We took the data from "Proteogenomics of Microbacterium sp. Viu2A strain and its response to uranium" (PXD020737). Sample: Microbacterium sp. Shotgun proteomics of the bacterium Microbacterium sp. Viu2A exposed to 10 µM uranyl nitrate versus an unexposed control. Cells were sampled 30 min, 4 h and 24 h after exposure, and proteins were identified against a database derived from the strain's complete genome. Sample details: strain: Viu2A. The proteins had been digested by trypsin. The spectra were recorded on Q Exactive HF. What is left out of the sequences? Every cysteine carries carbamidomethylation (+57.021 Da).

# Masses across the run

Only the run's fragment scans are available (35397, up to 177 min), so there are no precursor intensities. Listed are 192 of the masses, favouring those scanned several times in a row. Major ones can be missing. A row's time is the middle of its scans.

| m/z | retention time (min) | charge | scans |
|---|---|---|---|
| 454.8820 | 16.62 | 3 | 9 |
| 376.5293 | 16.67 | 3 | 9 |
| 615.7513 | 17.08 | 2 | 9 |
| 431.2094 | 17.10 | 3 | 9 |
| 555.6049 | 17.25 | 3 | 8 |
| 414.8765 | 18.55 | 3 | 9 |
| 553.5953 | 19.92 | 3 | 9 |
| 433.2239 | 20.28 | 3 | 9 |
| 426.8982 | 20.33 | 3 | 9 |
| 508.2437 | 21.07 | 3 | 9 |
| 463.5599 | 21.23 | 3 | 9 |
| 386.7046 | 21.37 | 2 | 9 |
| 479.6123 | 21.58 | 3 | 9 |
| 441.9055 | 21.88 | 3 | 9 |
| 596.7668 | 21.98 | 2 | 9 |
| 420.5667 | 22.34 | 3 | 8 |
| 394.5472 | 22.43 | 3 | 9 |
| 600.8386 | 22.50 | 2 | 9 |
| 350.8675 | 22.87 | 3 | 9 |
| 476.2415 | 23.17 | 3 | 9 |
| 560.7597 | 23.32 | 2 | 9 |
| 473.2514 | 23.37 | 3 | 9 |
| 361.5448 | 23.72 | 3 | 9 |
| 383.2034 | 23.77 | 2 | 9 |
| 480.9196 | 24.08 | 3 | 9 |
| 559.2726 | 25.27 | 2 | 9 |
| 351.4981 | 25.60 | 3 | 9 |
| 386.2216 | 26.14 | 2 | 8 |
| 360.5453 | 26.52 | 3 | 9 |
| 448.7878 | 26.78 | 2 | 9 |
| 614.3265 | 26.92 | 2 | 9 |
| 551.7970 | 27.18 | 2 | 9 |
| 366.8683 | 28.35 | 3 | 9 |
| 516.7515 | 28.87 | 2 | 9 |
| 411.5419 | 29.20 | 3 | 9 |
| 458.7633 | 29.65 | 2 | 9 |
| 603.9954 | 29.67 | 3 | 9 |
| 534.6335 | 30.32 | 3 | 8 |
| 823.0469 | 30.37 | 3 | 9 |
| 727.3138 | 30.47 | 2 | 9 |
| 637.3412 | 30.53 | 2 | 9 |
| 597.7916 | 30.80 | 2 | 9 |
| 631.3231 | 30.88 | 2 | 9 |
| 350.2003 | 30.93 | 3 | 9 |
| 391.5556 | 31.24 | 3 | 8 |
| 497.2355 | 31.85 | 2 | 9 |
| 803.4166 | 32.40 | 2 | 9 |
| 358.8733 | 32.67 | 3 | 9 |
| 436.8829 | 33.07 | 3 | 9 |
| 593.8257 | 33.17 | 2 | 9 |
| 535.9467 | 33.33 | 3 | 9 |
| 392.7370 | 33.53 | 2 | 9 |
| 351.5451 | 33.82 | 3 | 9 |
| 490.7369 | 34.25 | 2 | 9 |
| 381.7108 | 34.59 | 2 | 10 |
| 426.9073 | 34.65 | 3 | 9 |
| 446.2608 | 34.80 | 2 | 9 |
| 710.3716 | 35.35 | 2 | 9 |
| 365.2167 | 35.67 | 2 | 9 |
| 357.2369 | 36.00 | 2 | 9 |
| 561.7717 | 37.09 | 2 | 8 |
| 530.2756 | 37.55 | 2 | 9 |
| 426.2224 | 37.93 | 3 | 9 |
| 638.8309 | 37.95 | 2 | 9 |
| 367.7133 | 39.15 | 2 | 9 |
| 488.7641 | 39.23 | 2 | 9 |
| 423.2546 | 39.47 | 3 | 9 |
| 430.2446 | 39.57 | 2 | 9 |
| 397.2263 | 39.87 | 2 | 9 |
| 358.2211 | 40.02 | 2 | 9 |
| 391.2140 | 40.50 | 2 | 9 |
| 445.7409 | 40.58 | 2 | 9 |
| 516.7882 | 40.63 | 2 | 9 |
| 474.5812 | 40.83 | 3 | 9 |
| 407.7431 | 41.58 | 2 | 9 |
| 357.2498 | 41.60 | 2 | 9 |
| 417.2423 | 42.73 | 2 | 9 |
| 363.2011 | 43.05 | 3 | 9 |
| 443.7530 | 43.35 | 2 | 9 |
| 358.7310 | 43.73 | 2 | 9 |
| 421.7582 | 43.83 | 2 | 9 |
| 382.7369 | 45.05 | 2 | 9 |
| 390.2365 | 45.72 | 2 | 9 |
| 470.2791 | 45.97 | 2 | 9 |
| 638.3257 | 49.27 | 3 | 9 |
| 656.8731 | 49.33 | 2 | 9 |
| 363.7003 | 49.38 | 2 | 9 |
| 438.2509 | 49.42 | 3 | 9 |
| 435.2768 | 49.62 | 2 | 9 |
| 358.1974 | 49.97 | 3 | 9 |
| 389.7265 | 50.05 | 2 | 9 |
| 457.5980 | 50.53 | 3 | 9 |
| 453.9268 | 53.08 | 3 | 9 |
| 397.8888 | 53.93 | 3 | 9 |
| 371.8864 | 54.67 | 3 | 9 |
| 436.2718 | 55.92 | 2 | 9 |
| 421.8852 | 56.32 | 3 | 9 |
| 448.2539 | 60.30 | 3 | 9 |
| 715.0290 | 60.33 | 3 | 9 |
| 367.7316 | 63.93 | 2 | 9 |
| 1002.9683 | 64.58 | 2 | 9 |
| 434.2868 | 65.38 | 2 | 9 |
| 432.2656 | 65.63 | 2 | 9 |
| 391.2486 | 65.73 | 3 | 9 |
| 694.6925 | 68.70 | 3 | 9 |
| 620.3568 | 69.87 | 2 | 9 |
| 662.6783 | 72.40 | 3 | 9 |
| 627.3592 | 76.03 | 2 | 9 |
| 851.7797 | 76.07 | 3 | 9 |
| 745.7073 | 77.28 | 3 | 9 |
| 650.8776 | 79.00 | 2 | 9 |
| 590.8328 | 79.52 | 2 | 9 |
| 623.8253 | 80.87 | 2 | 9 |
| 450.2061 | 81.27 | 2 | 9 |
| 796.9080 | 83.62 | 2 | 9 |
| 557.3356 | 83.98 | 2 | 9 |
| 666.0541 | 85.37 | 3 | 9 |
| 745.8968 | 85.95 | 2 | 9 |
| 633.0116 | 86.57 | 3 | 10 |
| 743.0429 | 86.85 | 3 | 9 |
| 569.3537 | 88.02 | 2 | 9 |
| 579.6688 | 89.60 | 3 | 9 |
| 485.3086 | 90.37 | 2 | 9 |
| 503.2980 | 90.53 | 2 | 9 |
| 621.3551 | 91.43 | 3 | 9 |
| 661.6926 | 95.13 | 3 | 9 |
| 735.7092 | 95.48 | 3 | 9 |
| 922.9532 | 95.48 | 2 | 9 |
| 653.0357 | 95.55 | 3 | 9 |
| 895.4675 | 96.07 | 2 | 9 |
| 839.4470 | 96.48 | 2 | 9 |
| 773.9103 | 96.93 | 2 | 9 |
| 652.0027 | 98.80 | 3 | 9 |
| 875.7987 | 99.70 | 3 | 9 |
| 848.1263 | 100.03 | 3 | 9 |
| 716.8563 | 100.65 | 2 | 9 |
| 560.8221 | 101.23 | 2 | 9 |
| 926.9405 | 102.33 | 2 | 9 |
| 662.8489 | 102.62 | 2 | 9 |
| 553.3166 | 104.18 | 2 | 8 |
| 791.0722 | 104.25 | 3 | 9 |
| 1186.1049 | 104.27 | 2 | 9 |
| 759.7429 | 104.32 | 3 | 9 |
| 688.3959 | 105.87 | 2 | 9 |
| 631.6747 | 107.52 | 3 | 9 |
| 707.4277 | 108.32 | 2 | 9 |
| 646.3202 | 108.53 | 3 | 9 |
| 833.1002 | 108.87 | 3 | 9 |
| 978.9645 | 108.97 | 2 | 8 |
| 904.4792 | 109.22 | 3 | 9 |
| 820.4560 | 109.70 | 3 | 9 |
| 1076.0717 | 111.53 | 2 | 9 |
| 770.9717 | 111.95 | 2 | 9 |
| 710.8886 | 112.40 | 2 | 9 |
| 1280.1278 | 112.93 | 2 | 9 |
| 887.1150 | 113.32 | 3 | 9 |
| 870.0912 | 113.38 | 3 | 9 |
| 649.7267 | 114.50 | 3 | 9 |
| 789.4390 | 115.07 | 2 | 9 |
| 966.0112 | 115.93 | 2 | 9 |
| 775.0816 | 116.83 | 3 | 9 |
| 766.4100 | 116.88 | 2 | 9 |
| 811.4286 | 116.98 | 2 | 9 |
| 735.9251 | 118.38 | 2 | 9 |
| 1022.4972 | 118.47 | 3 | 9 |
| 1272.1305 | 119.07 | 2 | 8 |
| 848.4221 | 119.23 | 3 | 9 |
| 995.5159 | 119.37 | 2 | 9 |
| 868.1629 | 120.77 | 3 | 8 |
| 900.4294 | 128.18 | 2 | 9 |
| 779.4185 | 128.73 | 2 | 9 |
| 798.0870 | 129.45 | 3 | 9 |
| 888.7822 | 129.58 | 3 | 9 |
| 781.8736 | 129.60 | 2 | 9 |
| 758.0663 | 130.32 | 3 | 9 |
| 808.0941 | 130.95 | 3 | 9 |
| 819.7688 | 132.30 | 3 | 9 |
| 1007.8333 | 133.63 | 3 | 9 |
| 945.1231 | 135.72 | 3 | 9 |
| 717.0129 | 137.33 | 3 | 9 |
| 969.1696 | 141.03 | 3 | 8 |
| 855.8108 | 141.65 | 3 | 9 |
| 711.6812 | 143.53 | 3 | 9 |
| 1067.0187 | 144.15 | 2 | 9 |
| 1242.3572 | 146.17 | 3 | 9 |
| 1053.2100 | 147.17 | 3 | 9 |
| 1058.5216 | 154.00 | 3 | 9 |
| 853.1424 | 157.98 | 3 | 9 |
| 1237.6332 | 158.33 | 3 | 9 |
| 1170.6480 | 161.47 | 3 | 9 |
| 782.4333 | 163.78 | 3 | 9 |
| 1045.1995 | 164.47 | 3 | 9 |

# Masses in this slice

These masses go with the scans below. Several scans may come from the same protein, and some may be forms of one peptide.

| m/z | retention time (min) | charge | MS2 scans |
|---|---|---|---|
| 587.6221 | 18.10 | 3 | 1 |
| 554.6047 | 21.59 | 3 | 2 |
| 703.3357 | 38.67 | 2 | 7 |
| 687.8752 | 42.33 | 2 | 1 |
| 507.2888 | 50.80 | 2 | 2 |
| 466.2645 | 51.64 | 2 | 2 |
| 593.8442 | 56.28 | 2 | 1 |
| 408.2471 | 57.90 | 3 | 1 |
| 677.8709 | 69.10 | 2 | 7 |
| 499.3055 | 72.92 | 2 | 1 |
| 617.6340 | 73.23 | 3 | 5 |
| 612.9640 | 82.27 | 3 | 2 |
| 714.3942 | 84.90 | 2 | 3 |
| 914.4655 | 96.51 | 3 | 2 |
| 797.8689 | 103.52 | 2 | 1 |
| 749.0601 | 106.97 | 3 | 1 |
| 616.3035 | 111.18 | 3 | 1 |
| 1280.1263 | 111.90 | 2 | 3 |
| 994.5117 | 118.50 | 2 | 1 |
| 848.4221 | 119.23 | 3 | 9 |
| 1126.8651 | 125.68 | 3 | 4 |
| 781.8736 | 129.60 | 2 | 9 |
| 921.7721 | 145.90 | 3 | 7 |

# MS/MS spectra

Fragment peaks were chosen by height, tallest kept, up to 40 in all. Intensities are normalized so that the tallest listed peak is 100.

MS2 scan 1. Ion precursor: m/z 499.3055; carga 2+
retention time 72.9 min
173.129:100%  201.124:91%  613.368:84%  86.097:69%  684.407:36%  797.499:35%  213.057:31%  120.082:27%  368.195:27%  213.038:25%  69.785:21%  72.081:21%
Call: SLLAPEVLR [0.90]
Source protein: Phytoene desaturase family protein (crtI, A0ACD4B3S0, Microbacterium maritypicum)
Interpreted peaks: a2 at 173.129; b2 at 201.124; y5 at 613.368; imm L/I at 86.097; y6 at 684.407; y7 at 797.499; imm V at 72.081

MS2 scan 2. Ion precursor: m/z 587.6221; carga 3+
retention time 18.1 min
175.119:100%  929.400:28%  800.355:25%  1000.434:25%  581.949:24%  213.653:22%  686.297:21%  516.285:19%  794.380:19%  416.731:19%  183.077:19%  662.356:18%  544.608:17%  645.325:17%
Call: EAREEANEAVETTRR [0.90]
Source protein: Chromosome segregation protein SMC (smc, A0ACD4B1L5, Microbacterium maritypicum)
Interpreted peaks: y1 at 175.119; b8 at 929.400; b7 at 800.355; b9 at 1000.434; prec-17^3+ at 581.949; b6 at 686.297; y4-17 at 516.285; y7^2+ at 416.731; b2-18 at 183.077; y5 at 662.356; y14^3+ at 544.608; y5-17 at 645.325

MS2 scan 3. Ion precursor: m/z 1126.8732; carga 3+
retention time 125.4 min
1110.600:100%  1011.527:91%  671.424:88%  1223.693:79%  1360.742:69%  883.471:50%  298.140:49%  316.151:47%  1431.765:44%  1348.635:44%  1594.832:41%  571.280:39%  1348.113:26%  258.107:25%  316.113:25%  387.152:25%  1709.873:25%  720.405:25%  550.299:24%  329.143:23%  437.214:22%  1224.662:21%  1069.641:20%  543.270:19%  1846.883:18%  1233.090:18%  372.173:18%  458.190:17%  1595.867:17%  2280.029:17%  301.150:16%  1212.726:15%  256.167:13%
Call: IAAGEELTETEQEMHDYAHLVQYAVIFDR [0.99]
Source protein: Uncharacterized protein (MLI01_26230, A0A4Y4B7H5, Microbacterium maritypicum)
Interpreted peaks: y9 at 1110.600; y8 at 1011.527; y10 at 1223.693; y11 at 1360.742; y7 at 883.471; y12 at 1431.765; y13 at 1594.832; b6 at 571.280; y22^2+ at 1348.113; int. EQ at 258.107; int. GEE at 316.113; int. EQE at 387.152; y14 at 1709.873; y6 at 720.405; y4 at 550.299; y3 at 437.214; y20^2+ at 1233.090; b3 at 256.167

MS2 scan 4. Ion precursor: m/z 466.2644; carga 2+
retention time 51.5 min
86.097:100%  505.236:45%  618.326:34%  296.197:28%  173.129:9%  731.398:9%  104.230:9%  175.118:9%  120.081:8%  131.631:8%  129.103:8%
Call: LSLLSGGER [0.99]
Source protein: Chromosome segregation protein SMC (smc, A0ACD4B1L5, Microbacterium maritypicum)
Interpreted peaks: imm L/I at 86.097; y5 at 505.236; y6 at 618.326; b3-18 at 296.197; a2 at 173.129; y7 at 731.398; y1 at 175.118

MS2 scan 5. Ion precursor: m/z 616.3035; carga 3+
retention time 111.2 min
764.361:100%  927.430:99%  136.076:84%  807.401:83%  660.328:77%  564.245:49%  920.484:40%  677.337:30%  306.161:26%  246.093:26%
Call: QRMPFFLYSLEEMR [0.99]
Source protein: Uncharacterized protein (MLI01_26230, A0A4Y4B7H5, Microbacterium maritypicum)
Interpreted peaks: y6 at 764.361; y7 at 927.430; imm Y at 136.076; b6 at 807.401; b5 at 660.328; y4 at 564.245; b7 at 920.484; y5 at 677.337; y2 at 306.161

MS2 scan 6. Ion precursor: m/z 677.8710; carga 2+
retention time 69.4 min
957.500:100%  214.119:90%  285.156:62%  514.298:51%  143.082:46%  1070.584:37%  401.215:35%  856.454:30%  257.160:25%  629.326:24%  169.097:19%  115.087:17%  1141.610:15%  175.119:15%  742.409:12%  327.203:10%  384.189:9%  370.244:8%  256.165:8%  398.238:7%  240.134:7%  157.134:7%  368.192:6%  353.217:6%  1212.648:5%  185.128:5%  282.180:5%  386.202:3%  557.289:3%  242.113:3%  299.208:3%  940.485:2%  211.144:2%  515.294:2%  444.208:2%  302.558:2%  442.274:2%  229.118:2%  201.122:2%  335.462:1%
Call: AAAAITNLDLPER [0.99]
Source protein: Uncharacterized protein (MLI01_26230, A0A4Y4B7H5, Microbacterium maritypicum)
Interpreted peaks: y8 at 957.500; b3 at 214.119; b4 at 285.156; y4 at 514.298; b2 at 143.082; y9 at 1070.584; y3 at 401.215; y7 at 856.454; a4 at 257.160; y5 at 629.326; a2 at 115.087; y1 at 175.119; y6 at 742.409; int. AAAI at 327.203; y3-17 at 384.189; a5 at 370.244; int. AAI at 256.165; b5 at 398.238; int. AI-28 at 157.134; y11 at 1212.648; int. AI at 185.128; int. LP at 211.144; int. TNLD at 444.208; int. LD at 229.118; int. LD-28 at 201.122

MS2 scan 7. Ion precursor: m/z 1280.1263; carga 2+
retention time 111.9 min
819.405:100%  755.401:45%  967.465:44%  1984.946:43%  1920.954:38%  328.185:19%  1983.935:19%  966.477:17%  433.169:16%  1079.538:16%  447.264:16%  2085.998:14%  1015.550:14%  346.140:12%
Call: LVDFTPGYDTNSAVLFPETVAM[+15.9949]R [0.60]
Source protein: Uncharacterized protein (MLI01_26230, A0A4Y4B7H5, Microbacterium maritypicum), if the peptide is right
Interpreted peaks: y7 at 819.405; y7-64 at 755.401; y18 13C at 1984.946; b3 at 328.185; y18 at 1983.935; y8 at 966.477; int. PGYD at 433.169; y9 at 1079.538; y9-64 at 1015.550

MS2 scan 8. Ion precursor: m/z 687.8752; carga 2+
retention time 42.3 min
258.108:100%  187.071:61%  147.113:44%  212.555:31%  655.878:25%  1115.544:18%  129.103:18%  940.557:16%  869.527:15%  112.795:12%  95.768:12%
Call: DAAIAIREM[+15.9949]QIK [0.90]
Source protein: Uncharacterized protein (MLI01_26230, A0A4Y4B7H5, Microbacterium maritypicum)
Interpreted peaks: b3 at 258.108; b2 at 187.071; y1 at 147.113; prec-64^2+ at 655.878; b10 at 1115.544; y1-18 at 129.103; y8-64 at 940.557

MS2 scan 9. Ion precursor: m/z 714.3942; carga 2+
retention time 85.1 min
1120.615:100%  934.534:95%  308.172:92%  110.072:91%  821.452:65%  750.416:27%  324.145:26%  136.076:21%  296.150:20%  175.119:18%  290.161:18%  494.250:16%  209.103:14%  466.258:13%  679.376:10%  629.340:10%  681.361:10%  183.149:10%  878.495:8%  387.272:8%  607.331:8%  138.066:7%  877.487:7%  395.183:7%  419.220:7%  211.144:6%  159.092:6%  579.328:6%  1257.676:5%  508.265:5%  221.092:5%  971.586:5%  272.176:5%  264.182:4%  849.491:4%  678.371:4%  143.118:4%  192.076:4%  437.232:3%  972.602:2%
Call: VAHWLAAYELVR [0.99]
Source protein: Uncharacterized protein (MLI01_26230, A0A4Y4B7H5, Microbacterium maritypicum)
Interpreted peaks: y9 at 1120.615; y8 at 934.534; b3 at 308.172; imm H at 110.072; y7 at 821.452; y6 at 750.416; int. HW at 324.145; imm Y at 136.076; int. HW-28 at 296.150; y1 at 175.119; b3-18 at 290.161; b4 at 494.250; int. AH at 209.103; a4 at 466.258; y5 at 679.376; y10^2+ at 629.340; y3 at 387.272; b5 at 607.331; int. AHW at 395.183; imm W at 159.092; y10 at 1257.676; int. AHWL at 508.265; b6 at 678.371; a2 at 143.118; int. HWL at 437.232

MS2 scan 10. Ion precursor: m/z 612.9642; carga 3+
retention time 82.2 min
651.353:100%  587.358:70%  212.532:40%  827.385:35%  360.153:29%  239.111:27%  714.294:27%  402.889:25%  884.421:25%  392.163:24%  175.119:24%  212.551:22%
Call: THM[+15.9949]RGDLPFDPFM[+15.9949]IK [0.90]
Source protein: Uncharacterized protein (MLI01_26230, A0A4Y4B7H5, Microbacterium maritypicum)
Interpreted peaks: y5 at 651.353; y5-64 at 587.358; b7 at 827.385; int. PFD at 360.153; b2 at 239.111; b6 at 714.294; int. PFM[+15.9949] at 392.163

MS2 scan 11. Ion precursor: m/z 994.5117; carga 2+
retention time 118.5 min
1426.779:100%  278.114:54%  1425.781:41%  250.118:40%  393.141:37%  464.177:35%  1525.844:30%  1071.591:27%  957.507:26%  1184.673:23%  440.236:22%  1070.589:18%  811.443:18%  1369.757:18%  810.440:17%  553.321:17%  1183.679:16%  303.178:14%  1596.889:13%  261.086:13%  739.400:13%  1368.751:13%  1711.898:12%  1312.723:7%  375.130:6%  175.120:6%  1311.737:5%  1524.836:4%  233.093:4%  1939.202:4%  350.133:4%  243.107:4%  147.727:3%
Call: NYDAVGGQLLFAWLHQR [0.99]
Source protein: Uncharacterized protein (MLI01_26230, A0A4Y4B7H5, Microbacterium maritypicum)
Interpreted peaks: b2 at 278.114; y12 at 1425.781; a2 at 250.118; b3 at 393.141; b4 at 464.177; y7 at 957.507; y9 13C at 1184.673; y3 at 440.236; y8 at 1070.589; y6 13C at 811.443; y11 13C at 1369.757; y6 at 810.440; y4 at 553.321; y9 at 1183.679; y2 at 303.178; b2-17 at 261.086; y5 at 739.400; y11 at 1368.751; b3-18 at 375.130; y1 at 175.120; y10 at 1311.737; y13 at 1524.836; int. YDA at 350.133; int. GGQ at 243.107

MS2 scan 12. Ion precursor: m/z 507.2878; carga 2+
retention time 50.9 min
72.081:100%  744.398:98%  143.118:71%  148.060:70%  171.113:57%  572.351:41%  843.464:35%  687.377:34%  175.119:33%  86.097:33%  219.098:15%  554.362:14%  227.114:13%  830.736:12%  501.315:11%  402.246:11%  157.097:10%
Call: GLVGDAVQVR [0.90]
Source protein: Chromosome segregation protein SMC (smc, A0ACD4B1L5, Microbacterium maritypicum)
Interpreted peaks: imm V at 72.081; y7 at 744.398; a2 at 143.118; b2 at 171.113; y5 at 572.351; y8 at 843.464; y6 at 687.377; y1 at 175.119; imm L/I at 86.097; y4 at 501.315; y3 at 402.246; int. VG at 157.097

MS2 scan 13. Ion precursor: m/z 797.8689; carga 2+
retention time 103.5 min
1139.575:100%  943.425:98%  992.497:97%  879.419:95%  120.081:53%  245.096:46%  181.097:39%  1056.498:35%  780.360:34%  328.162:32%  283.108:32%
Call: M[+15.9949]PFFLYSLEEM[+15.9949]R [0.90]
Source protein: Uncharacterized protein (MLI01_26230, A0A4Y4B7H5, Microbacterium maritypicum)
Interpreted peaks: y9-64 at 1139.575; y7 at 943.425; y7-64 at 879.419; imm F at 120.081; b2 at 245.096; b2-64 at 181.097; y8 at 1056.498; y6 at 780.360

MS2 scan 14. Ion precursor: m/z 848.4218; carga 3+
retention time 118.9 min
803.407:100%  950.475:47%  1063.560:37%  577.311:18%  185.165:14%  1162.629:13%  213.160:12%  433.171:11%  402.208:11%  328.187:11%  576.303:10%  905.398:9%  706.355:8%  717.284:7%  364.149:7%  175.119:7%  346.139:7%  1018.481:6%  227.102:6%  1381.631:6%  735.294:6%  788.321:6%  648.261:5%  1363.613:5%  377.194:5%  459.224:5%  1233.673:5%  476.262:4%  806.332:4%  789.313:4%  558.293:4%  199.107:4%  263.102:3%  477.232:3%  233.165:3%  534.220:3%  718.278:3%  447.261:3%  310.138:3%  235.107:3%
Call: LVDFTPGYDTNSAVLFPETVAMR [0.99]
Source protein: Uncharacterized protein (MLI01_26230, A0A4Y4B7H5, Microbacterium maritypicum)
Interpreted peaks: y7 at 803.407; y8 at 950.475; y9 at 1063.560; y5 at 577.311; a2 at 185.165; y10 at 1162.629; b2 at 213.160; int. PGYD at 433.171; y7^2+ at 402.208; b3 at 328.187; b5 at 576.303; y6 at 706.355; int. DFT at 364.149; y1 at 175.119; int. DFT-18 at 346.139; int. PE at 227.102; b13 at 1381.631; int. PGYDTN at 648.261; b13-18 at 1363.613; y3 at 377.194; y11 at 1233.673; y4 at 476.262; b5-18 at 558.293; int. TP at 199.107; int. DF at 263.102; int. PGYDT at 534.220; int. DF-28 at 235.107

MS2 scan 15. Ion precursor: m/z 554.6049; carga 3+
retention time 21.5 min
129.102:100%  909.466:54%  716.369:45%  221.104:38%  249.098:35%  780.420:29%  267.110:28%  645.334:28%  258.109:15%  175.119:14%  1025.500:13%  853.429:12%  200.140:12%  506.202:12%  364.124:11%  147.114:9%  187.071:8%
Call: EHDAALATHAEQVNR [0.90]
Source protein: Chromosome segregation protein SMC (smc, A0ACD4B1L5, Microbacterium maritypicum)
Interpreted peaks: y6 at 716.369; b2-18 at 249.098; b2 at 267.110; y5 at 645.334; int. EQ at 258.109; y1 at 175.119; y7 at 853.429; b5-18 at 506.202; b3-18 at 364.124; int. DA at 187.071

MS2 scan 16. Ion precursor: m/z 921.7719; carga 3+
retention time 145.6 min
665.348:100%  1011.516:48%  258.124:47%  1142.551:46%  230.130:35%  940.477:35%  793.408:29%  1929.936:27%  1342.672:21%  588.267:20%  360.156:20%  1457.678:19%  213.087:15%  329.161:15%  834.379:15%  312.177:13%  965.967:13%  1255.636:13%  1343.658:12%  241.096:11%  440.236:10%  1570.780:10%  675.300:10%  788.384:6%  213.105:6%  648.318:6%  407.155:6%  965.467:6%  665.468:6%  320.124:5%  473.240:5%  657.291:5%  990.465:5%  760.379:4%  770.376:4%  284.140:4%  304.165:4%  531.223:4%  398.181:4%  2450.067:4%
Call: WAASDFGVPDFLDSLMAFQPQQHR [0.99]
Source protein: Uncharacterized protein (MLI01_26230, A0A4Y4B7H5, Microbacterium maritypicum)
Interpreted peaks: y5 at 665.348; y8 at 1011.516; b2 at 258.124; y9 at 1142.551; a2 at 230.130; y7 at 940.477; y6 at 793.408; y16 at 1929.936; y11 at 1342.672; int. PDFLD at 588.267; int. PDF at 360.156; int. PD at 213.087; b3 at 329.161; b8 at 834.379; y2 at 312.177; y16^2+ 13C at 965.967; y10 at 1255.636; y3 at 440.236; y13 at 1570.780; int. PDFLDS at 675.300; y5-17 at 648.318; int. SDFG at 407.155; y16^2+ at 965.467; int. DFG at 320.124; int. PDFL at 473.240; int. FGV at 304.165; b5 at 531.223; b4-18 at 398.181

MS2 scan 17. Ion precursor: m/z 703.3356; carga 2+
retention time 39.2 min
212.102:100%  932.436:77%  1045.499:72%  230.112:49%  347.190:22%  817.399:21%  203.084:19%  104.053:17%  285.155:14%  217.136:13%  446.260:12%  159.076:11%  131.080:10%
Call: ASAMLDDQQVAEK [0.99]
Source protein: Uncharacterized protein (MLI01_26230, A0A4Y4B7H5, Microbacterium maritypicum)
Interpreted peaks: b3-18 at 212.102; y8 at 932.436; y9 at 1045.499; b3 at 230.112; y3 at 347.190; y7 at 817.399; int. AM at 203.084; imm M at 104.053; y4 at 446.260; b2 at 159.076; a2 at 131.080

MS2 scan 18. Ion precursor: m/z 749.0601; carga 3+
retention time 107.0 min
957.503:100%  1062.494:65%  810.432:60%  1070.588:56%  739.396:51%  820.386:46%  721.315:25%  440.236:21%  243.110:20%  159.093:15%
Compared with scan 11, this peptide measures about 257.15 Da heavier. Recurring here: scan 11's y3, y5, y6, y7 and y8. Moved by the same mass: scan 11's b4 to 721.315 (b6 here).
Call: TRNYDAVGGQLLFAWLHQR [0.90]
Source protein: Uncharacterized protein (MLI01_26230, A0A4Y4B7H5, Microbacterium maritypicum)
Interpreted peaks: y7 at 957.503; b10 at 1062.494; y6 at 810.432; y8 at 1070.588; y5 at 739.396; b7 at 820.386; b6 at 721.315; y3 at 440.236; int. GGQ at 243.110; imm W at 159.093

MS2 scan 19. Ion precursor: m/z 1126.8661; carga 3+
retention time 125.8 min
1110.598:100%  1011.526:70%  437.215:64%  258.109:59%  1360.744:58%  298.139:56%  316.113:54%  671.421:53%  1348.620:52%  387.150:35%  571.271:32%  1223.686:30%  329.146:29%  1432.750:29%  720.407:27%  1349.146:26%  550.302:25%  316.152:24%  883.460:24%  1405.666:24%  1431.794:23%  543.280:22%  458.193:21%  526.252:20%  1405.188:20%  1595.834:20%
Same precursor as scan 3 and at about the same time. The peaks in common include that scan's y4, y6, y7, y8, y9, y10, y11 and y12.
Call: IAAGEELTETEQEMHDYAHLVQYAVIFDR [0.90]
Source protein: Uncharacterized protein (MLI01_26230, A0A4Y4B7H5, Microbacterium maritypicum)
Interpreted peaks: y9 at 1110.598; y8 at 1011.526; y3 at 437.215; int. EQ at 258.109; y11 at 1360.744; int. GEE at 316.113; int. EQE at 387.150; b6 at 571.271; y10 at 1223.686; int. AAGE at 329.146; y6 at 720.407; y4 at 550.302; y7 at 883.460; y12 at 1431.794; a6 at 543.280

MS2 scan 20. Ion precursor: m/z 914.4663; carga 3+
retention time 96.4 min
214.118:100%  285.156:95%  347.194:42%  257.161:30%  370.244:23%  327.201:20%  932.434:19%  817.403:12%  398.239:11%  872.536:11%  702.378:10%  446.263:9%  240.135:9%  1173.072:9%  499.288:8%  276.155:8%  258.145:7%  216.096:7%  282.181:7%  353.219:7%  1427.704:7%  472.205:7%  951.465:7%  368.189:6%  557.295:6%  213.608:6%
Relative to scan 17, this peptide measures about 1335.72 Da heavier. Shared peaks include scan 17's y3, y4, y7 and y8.
Call: AAAAITNLDLPERASAMLDDQQVAEK [0.90]
Source protein: Uncharacterized protein (MLI01_26230, A0A4Y4B7H5, Microbacterium maritypicum)
Interpreted peaks: b3 at 214.118; b4 at 285.156; y3 at 347.194; a4 at 257.161; a5 at 370.244; int. AAAI at 327.201; y8 at 932.434; y7 at 817.403; b5 at 398.239; y6 at 702.378; y4 at 446.263; b6 at 499.288; y2 at 276.155; y2-18 at 258.145; int. TN at 216.096; int. LDDQ at 472.205; y5-17 at 557.295

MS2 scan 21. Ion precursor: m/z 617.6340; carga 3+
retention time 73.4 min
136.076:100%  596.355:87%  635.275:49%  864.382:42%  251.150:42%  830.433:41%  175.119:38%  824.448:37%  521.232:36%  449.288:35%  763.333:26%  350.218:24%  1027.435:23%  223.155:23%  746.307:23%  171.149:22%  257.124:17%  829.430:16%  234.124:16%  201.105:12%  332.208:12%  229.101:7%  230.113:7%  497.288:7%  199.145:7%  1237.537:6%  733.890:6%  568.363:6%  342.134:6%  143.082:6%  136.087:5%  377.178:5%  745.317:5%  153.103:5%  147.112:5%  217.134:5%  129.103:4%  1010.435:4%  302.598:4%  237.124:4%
Call: HLVVFPMYTQNGSSDR [0.99]
Source protein: Uncharacterized protein (MLI01_26230, A0A4Y4B7H5, Microbacterium maritypicum)
Interpreted peaks: imm Y at 136.076; b5 at 596.355; y6 at 635.275; y8 at 864.382; b2 at 251.150; y1 at 175.119; b7 at 824.448; y5 at 521.232; b4 at 449.288; y7 at 763.333; b3 at 350.218; y9 at 1027.435; a2 at 223.155; y7-17 at 746.307; int. VV-28 at 171.149; int. PM-28 at 201.105; b3-18 at 332.208; int. PM at 229.101; int. TQ at 230.113; int. VV at 199.145; y11-18 at 1237.537; a5 at 568.363; y3 at 377.178; y7-18 at 745.317

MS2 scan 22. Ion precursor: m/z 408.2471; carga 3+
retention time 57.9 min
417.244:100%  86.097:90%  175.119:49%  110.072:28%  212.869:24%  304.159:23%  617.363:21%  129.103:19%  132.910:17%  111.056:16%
Call: KLHLNSLLER [0.90]
Source protein: Chromosome segregation protein SMC (smc, A0ACD4B1L5, Microbacterium maritypicum)
Interpreted peaks: y3 at 417.244; imm L/I at 86.097; y1 at 175.119; imm H at 110.072; y2 at 304.159; y5 at 617.363

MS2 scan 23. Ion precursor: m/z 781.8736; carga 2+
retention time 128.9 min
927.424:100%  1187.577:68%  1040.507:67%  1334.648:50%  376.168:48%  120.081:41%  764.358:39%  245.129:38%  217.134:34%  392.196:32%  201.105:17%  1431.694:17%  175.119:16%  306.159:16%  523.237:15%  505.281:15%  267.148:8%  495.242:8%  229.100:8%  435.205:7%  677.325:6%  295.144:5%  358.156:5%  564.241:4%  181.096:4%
Relative to scan 5, the neutral mass is about 284.16 Da lighter. The peaks in common include that scan's y2, y4, y5, y6 and y7. Shifted by that mass: that scan's b5 to 376.168 (b3 here), b6 to 523.237 (b4 here).
Call: MPFFLYSLEEMR [0.99]
Source protein: Uncharacterized protein (MLI01_26230, A0A4Y4B7H5, Microbacterium maritypicum)
Interpreted peaks: y7 at 927.424; y9 at 1187.577; y8 at 1040.507; y10 at 1334.648; b3 at 376.168; imm F at 120.081; y6 at 764.358; int. PF at 245.129; int. PF-28 at 217.134; int. PFF at 392.196; a2 at 201.105; y11 at 1431.694; y1 at 175.119; y2 at 306.159; b4 at 523.237; int. PFFL at 505.281; int. FF-28 at 267.148; a4 at 495.242; b2 at 229.100; y3 at 435.205; y5 at 677.325; int. FF at 295.144; b3-18 at 358.156; y4 at 564.241

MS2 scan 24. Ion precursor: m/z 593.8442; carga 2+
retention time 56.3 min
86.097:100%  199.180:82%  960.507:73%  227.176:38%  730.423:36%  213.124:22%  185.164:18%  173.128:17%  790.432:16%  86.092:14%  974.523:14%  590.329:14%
Call: IITEANVTGIR [0.60]
Source protein: Phytoene desaturase family protein (crtI, A0ACD4B3S0, Microbacterium maritypicum), if the peptide is right
Interpreted peaks: imm L/I at 86.097; a2 at 199.180; y9 at 960.507; b2 at 227.176; y7 at 730.423

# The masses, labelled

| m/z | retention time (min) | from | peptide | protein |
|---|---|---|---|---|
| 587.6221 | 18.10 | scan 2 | EAREEANEAVETTRR | smc |
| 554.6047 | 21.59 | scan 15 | EHDAALATHAEQVNR | smc |
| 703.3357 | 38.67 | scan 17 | ASAMLDDQQVAEK | Uncharacterized protein (A0A4Y4B7H5) |
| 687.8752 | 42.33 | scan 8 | DAAIAIREM[+15.9949]QIK | Uncharacterized protein (A0A4Y4B7H5) |
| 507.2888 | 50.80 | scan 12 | GLVGDAVQVR | smc |
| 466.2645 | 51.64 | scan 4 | LSLLSGGER | smc |
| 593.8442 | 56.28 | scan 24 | IITEANVTGIR (uncertain) | crtI, if the peptide is right |
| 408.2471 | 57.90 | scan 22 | KLHLNSLLER | smc |
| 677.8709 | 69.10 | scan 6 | AAAAITNLDLPER | Uncharacterized protein (A0A4Y4B7H5) |
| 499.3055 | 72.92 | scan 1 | SLLAPEVLR | crtI |
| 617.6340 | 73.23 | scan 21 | HLVVFPMYTQNGSSDR | Uncharacterized protein (A0A4Y4B7H5) |
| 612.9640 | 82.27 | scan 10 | THM[+15.9949]RGDLPFDPFM[+15.9949]IK | Uncharacterized protein (A0A4Y4B7H5) |
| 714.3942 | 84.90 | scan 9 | VAHWLAAYELVR | Uncharacterized protein (A0A4Y4B7H5) |
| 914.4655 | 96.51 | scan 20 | AAAAITNLDLPERASAMLDDQQVAEK | Uncharacterized protein (A0A4Y4B7H5) |
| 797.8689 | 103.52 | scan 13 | M[+15.9949]PFFLYSLEEM[+15.9949]R | Uncharacterized protein (A0A4Y4B7H5) |
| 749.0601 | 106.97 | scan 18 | TRNYDAVGGQLLFAWLHQR | Uncharacterized protein (A0A4Y4B7H5) |
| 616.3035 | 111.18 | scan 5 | QRMPFFLYSLEEMR | Uncharacterized protein (A0A4Y4B7H5) |
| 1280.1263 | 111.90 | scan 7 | LVDFTPGYDTNSAVLFPETVAM[+15.9949]R (uncertain) | Uncharacterized protein (A0A4Y4B7H5), if the peptide is right |
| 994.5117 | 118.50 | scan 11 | NYDAVGGQLLFAWLHQR | Uncharacterized protein (A0A4Y4B7H5) |
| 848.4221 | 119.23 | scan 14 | LVDFTPGYDTNSAVLFPETVAMR | Uncharacterized protein (A0A4Y4B7H5) |
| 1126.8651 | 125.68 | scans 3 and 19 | IAAGEELTETEQEMHDYAHLVQYAVIFDR | Uncharacterized protein (A0A4Y4B7H5) |
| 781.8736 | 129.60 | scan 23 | MPFFLYSLEEMR | Uncharacterized protein (A0A4Y4B7H5) |
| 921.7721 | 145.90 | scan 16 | WAASDFGVPDFLDSLMAFQPQQHR | Uncharacterized protein (A0A4Y4B7H5) |

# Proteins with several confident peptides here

- Scans 2, 4, 12, 15 and 22: 5 peptides of Chromosome segregation protein SMC (smc, A0ACD4B1L5, Microbacterium maritypicum). These scans cover residues 510-519, 675-689, 700-714, 907-916 and 1082-1090 of its 1182 residues.
- Scans 3, 5, 6, 8, 9, 10, 11, 13, 14, 16, 17, 18, 19, 20, 21 and 23: 14 peptides of Uncharacterized protein (MLI01_26230, A0A4Y4B7H5, Microbacterium maritypicum). These scans cover residues 38-49, 97-120, 126-141, 174-196, 221-246, 258-286, 306-334, 345-363 and 404-415 of its 479 residues. Scan 7 may belong here too.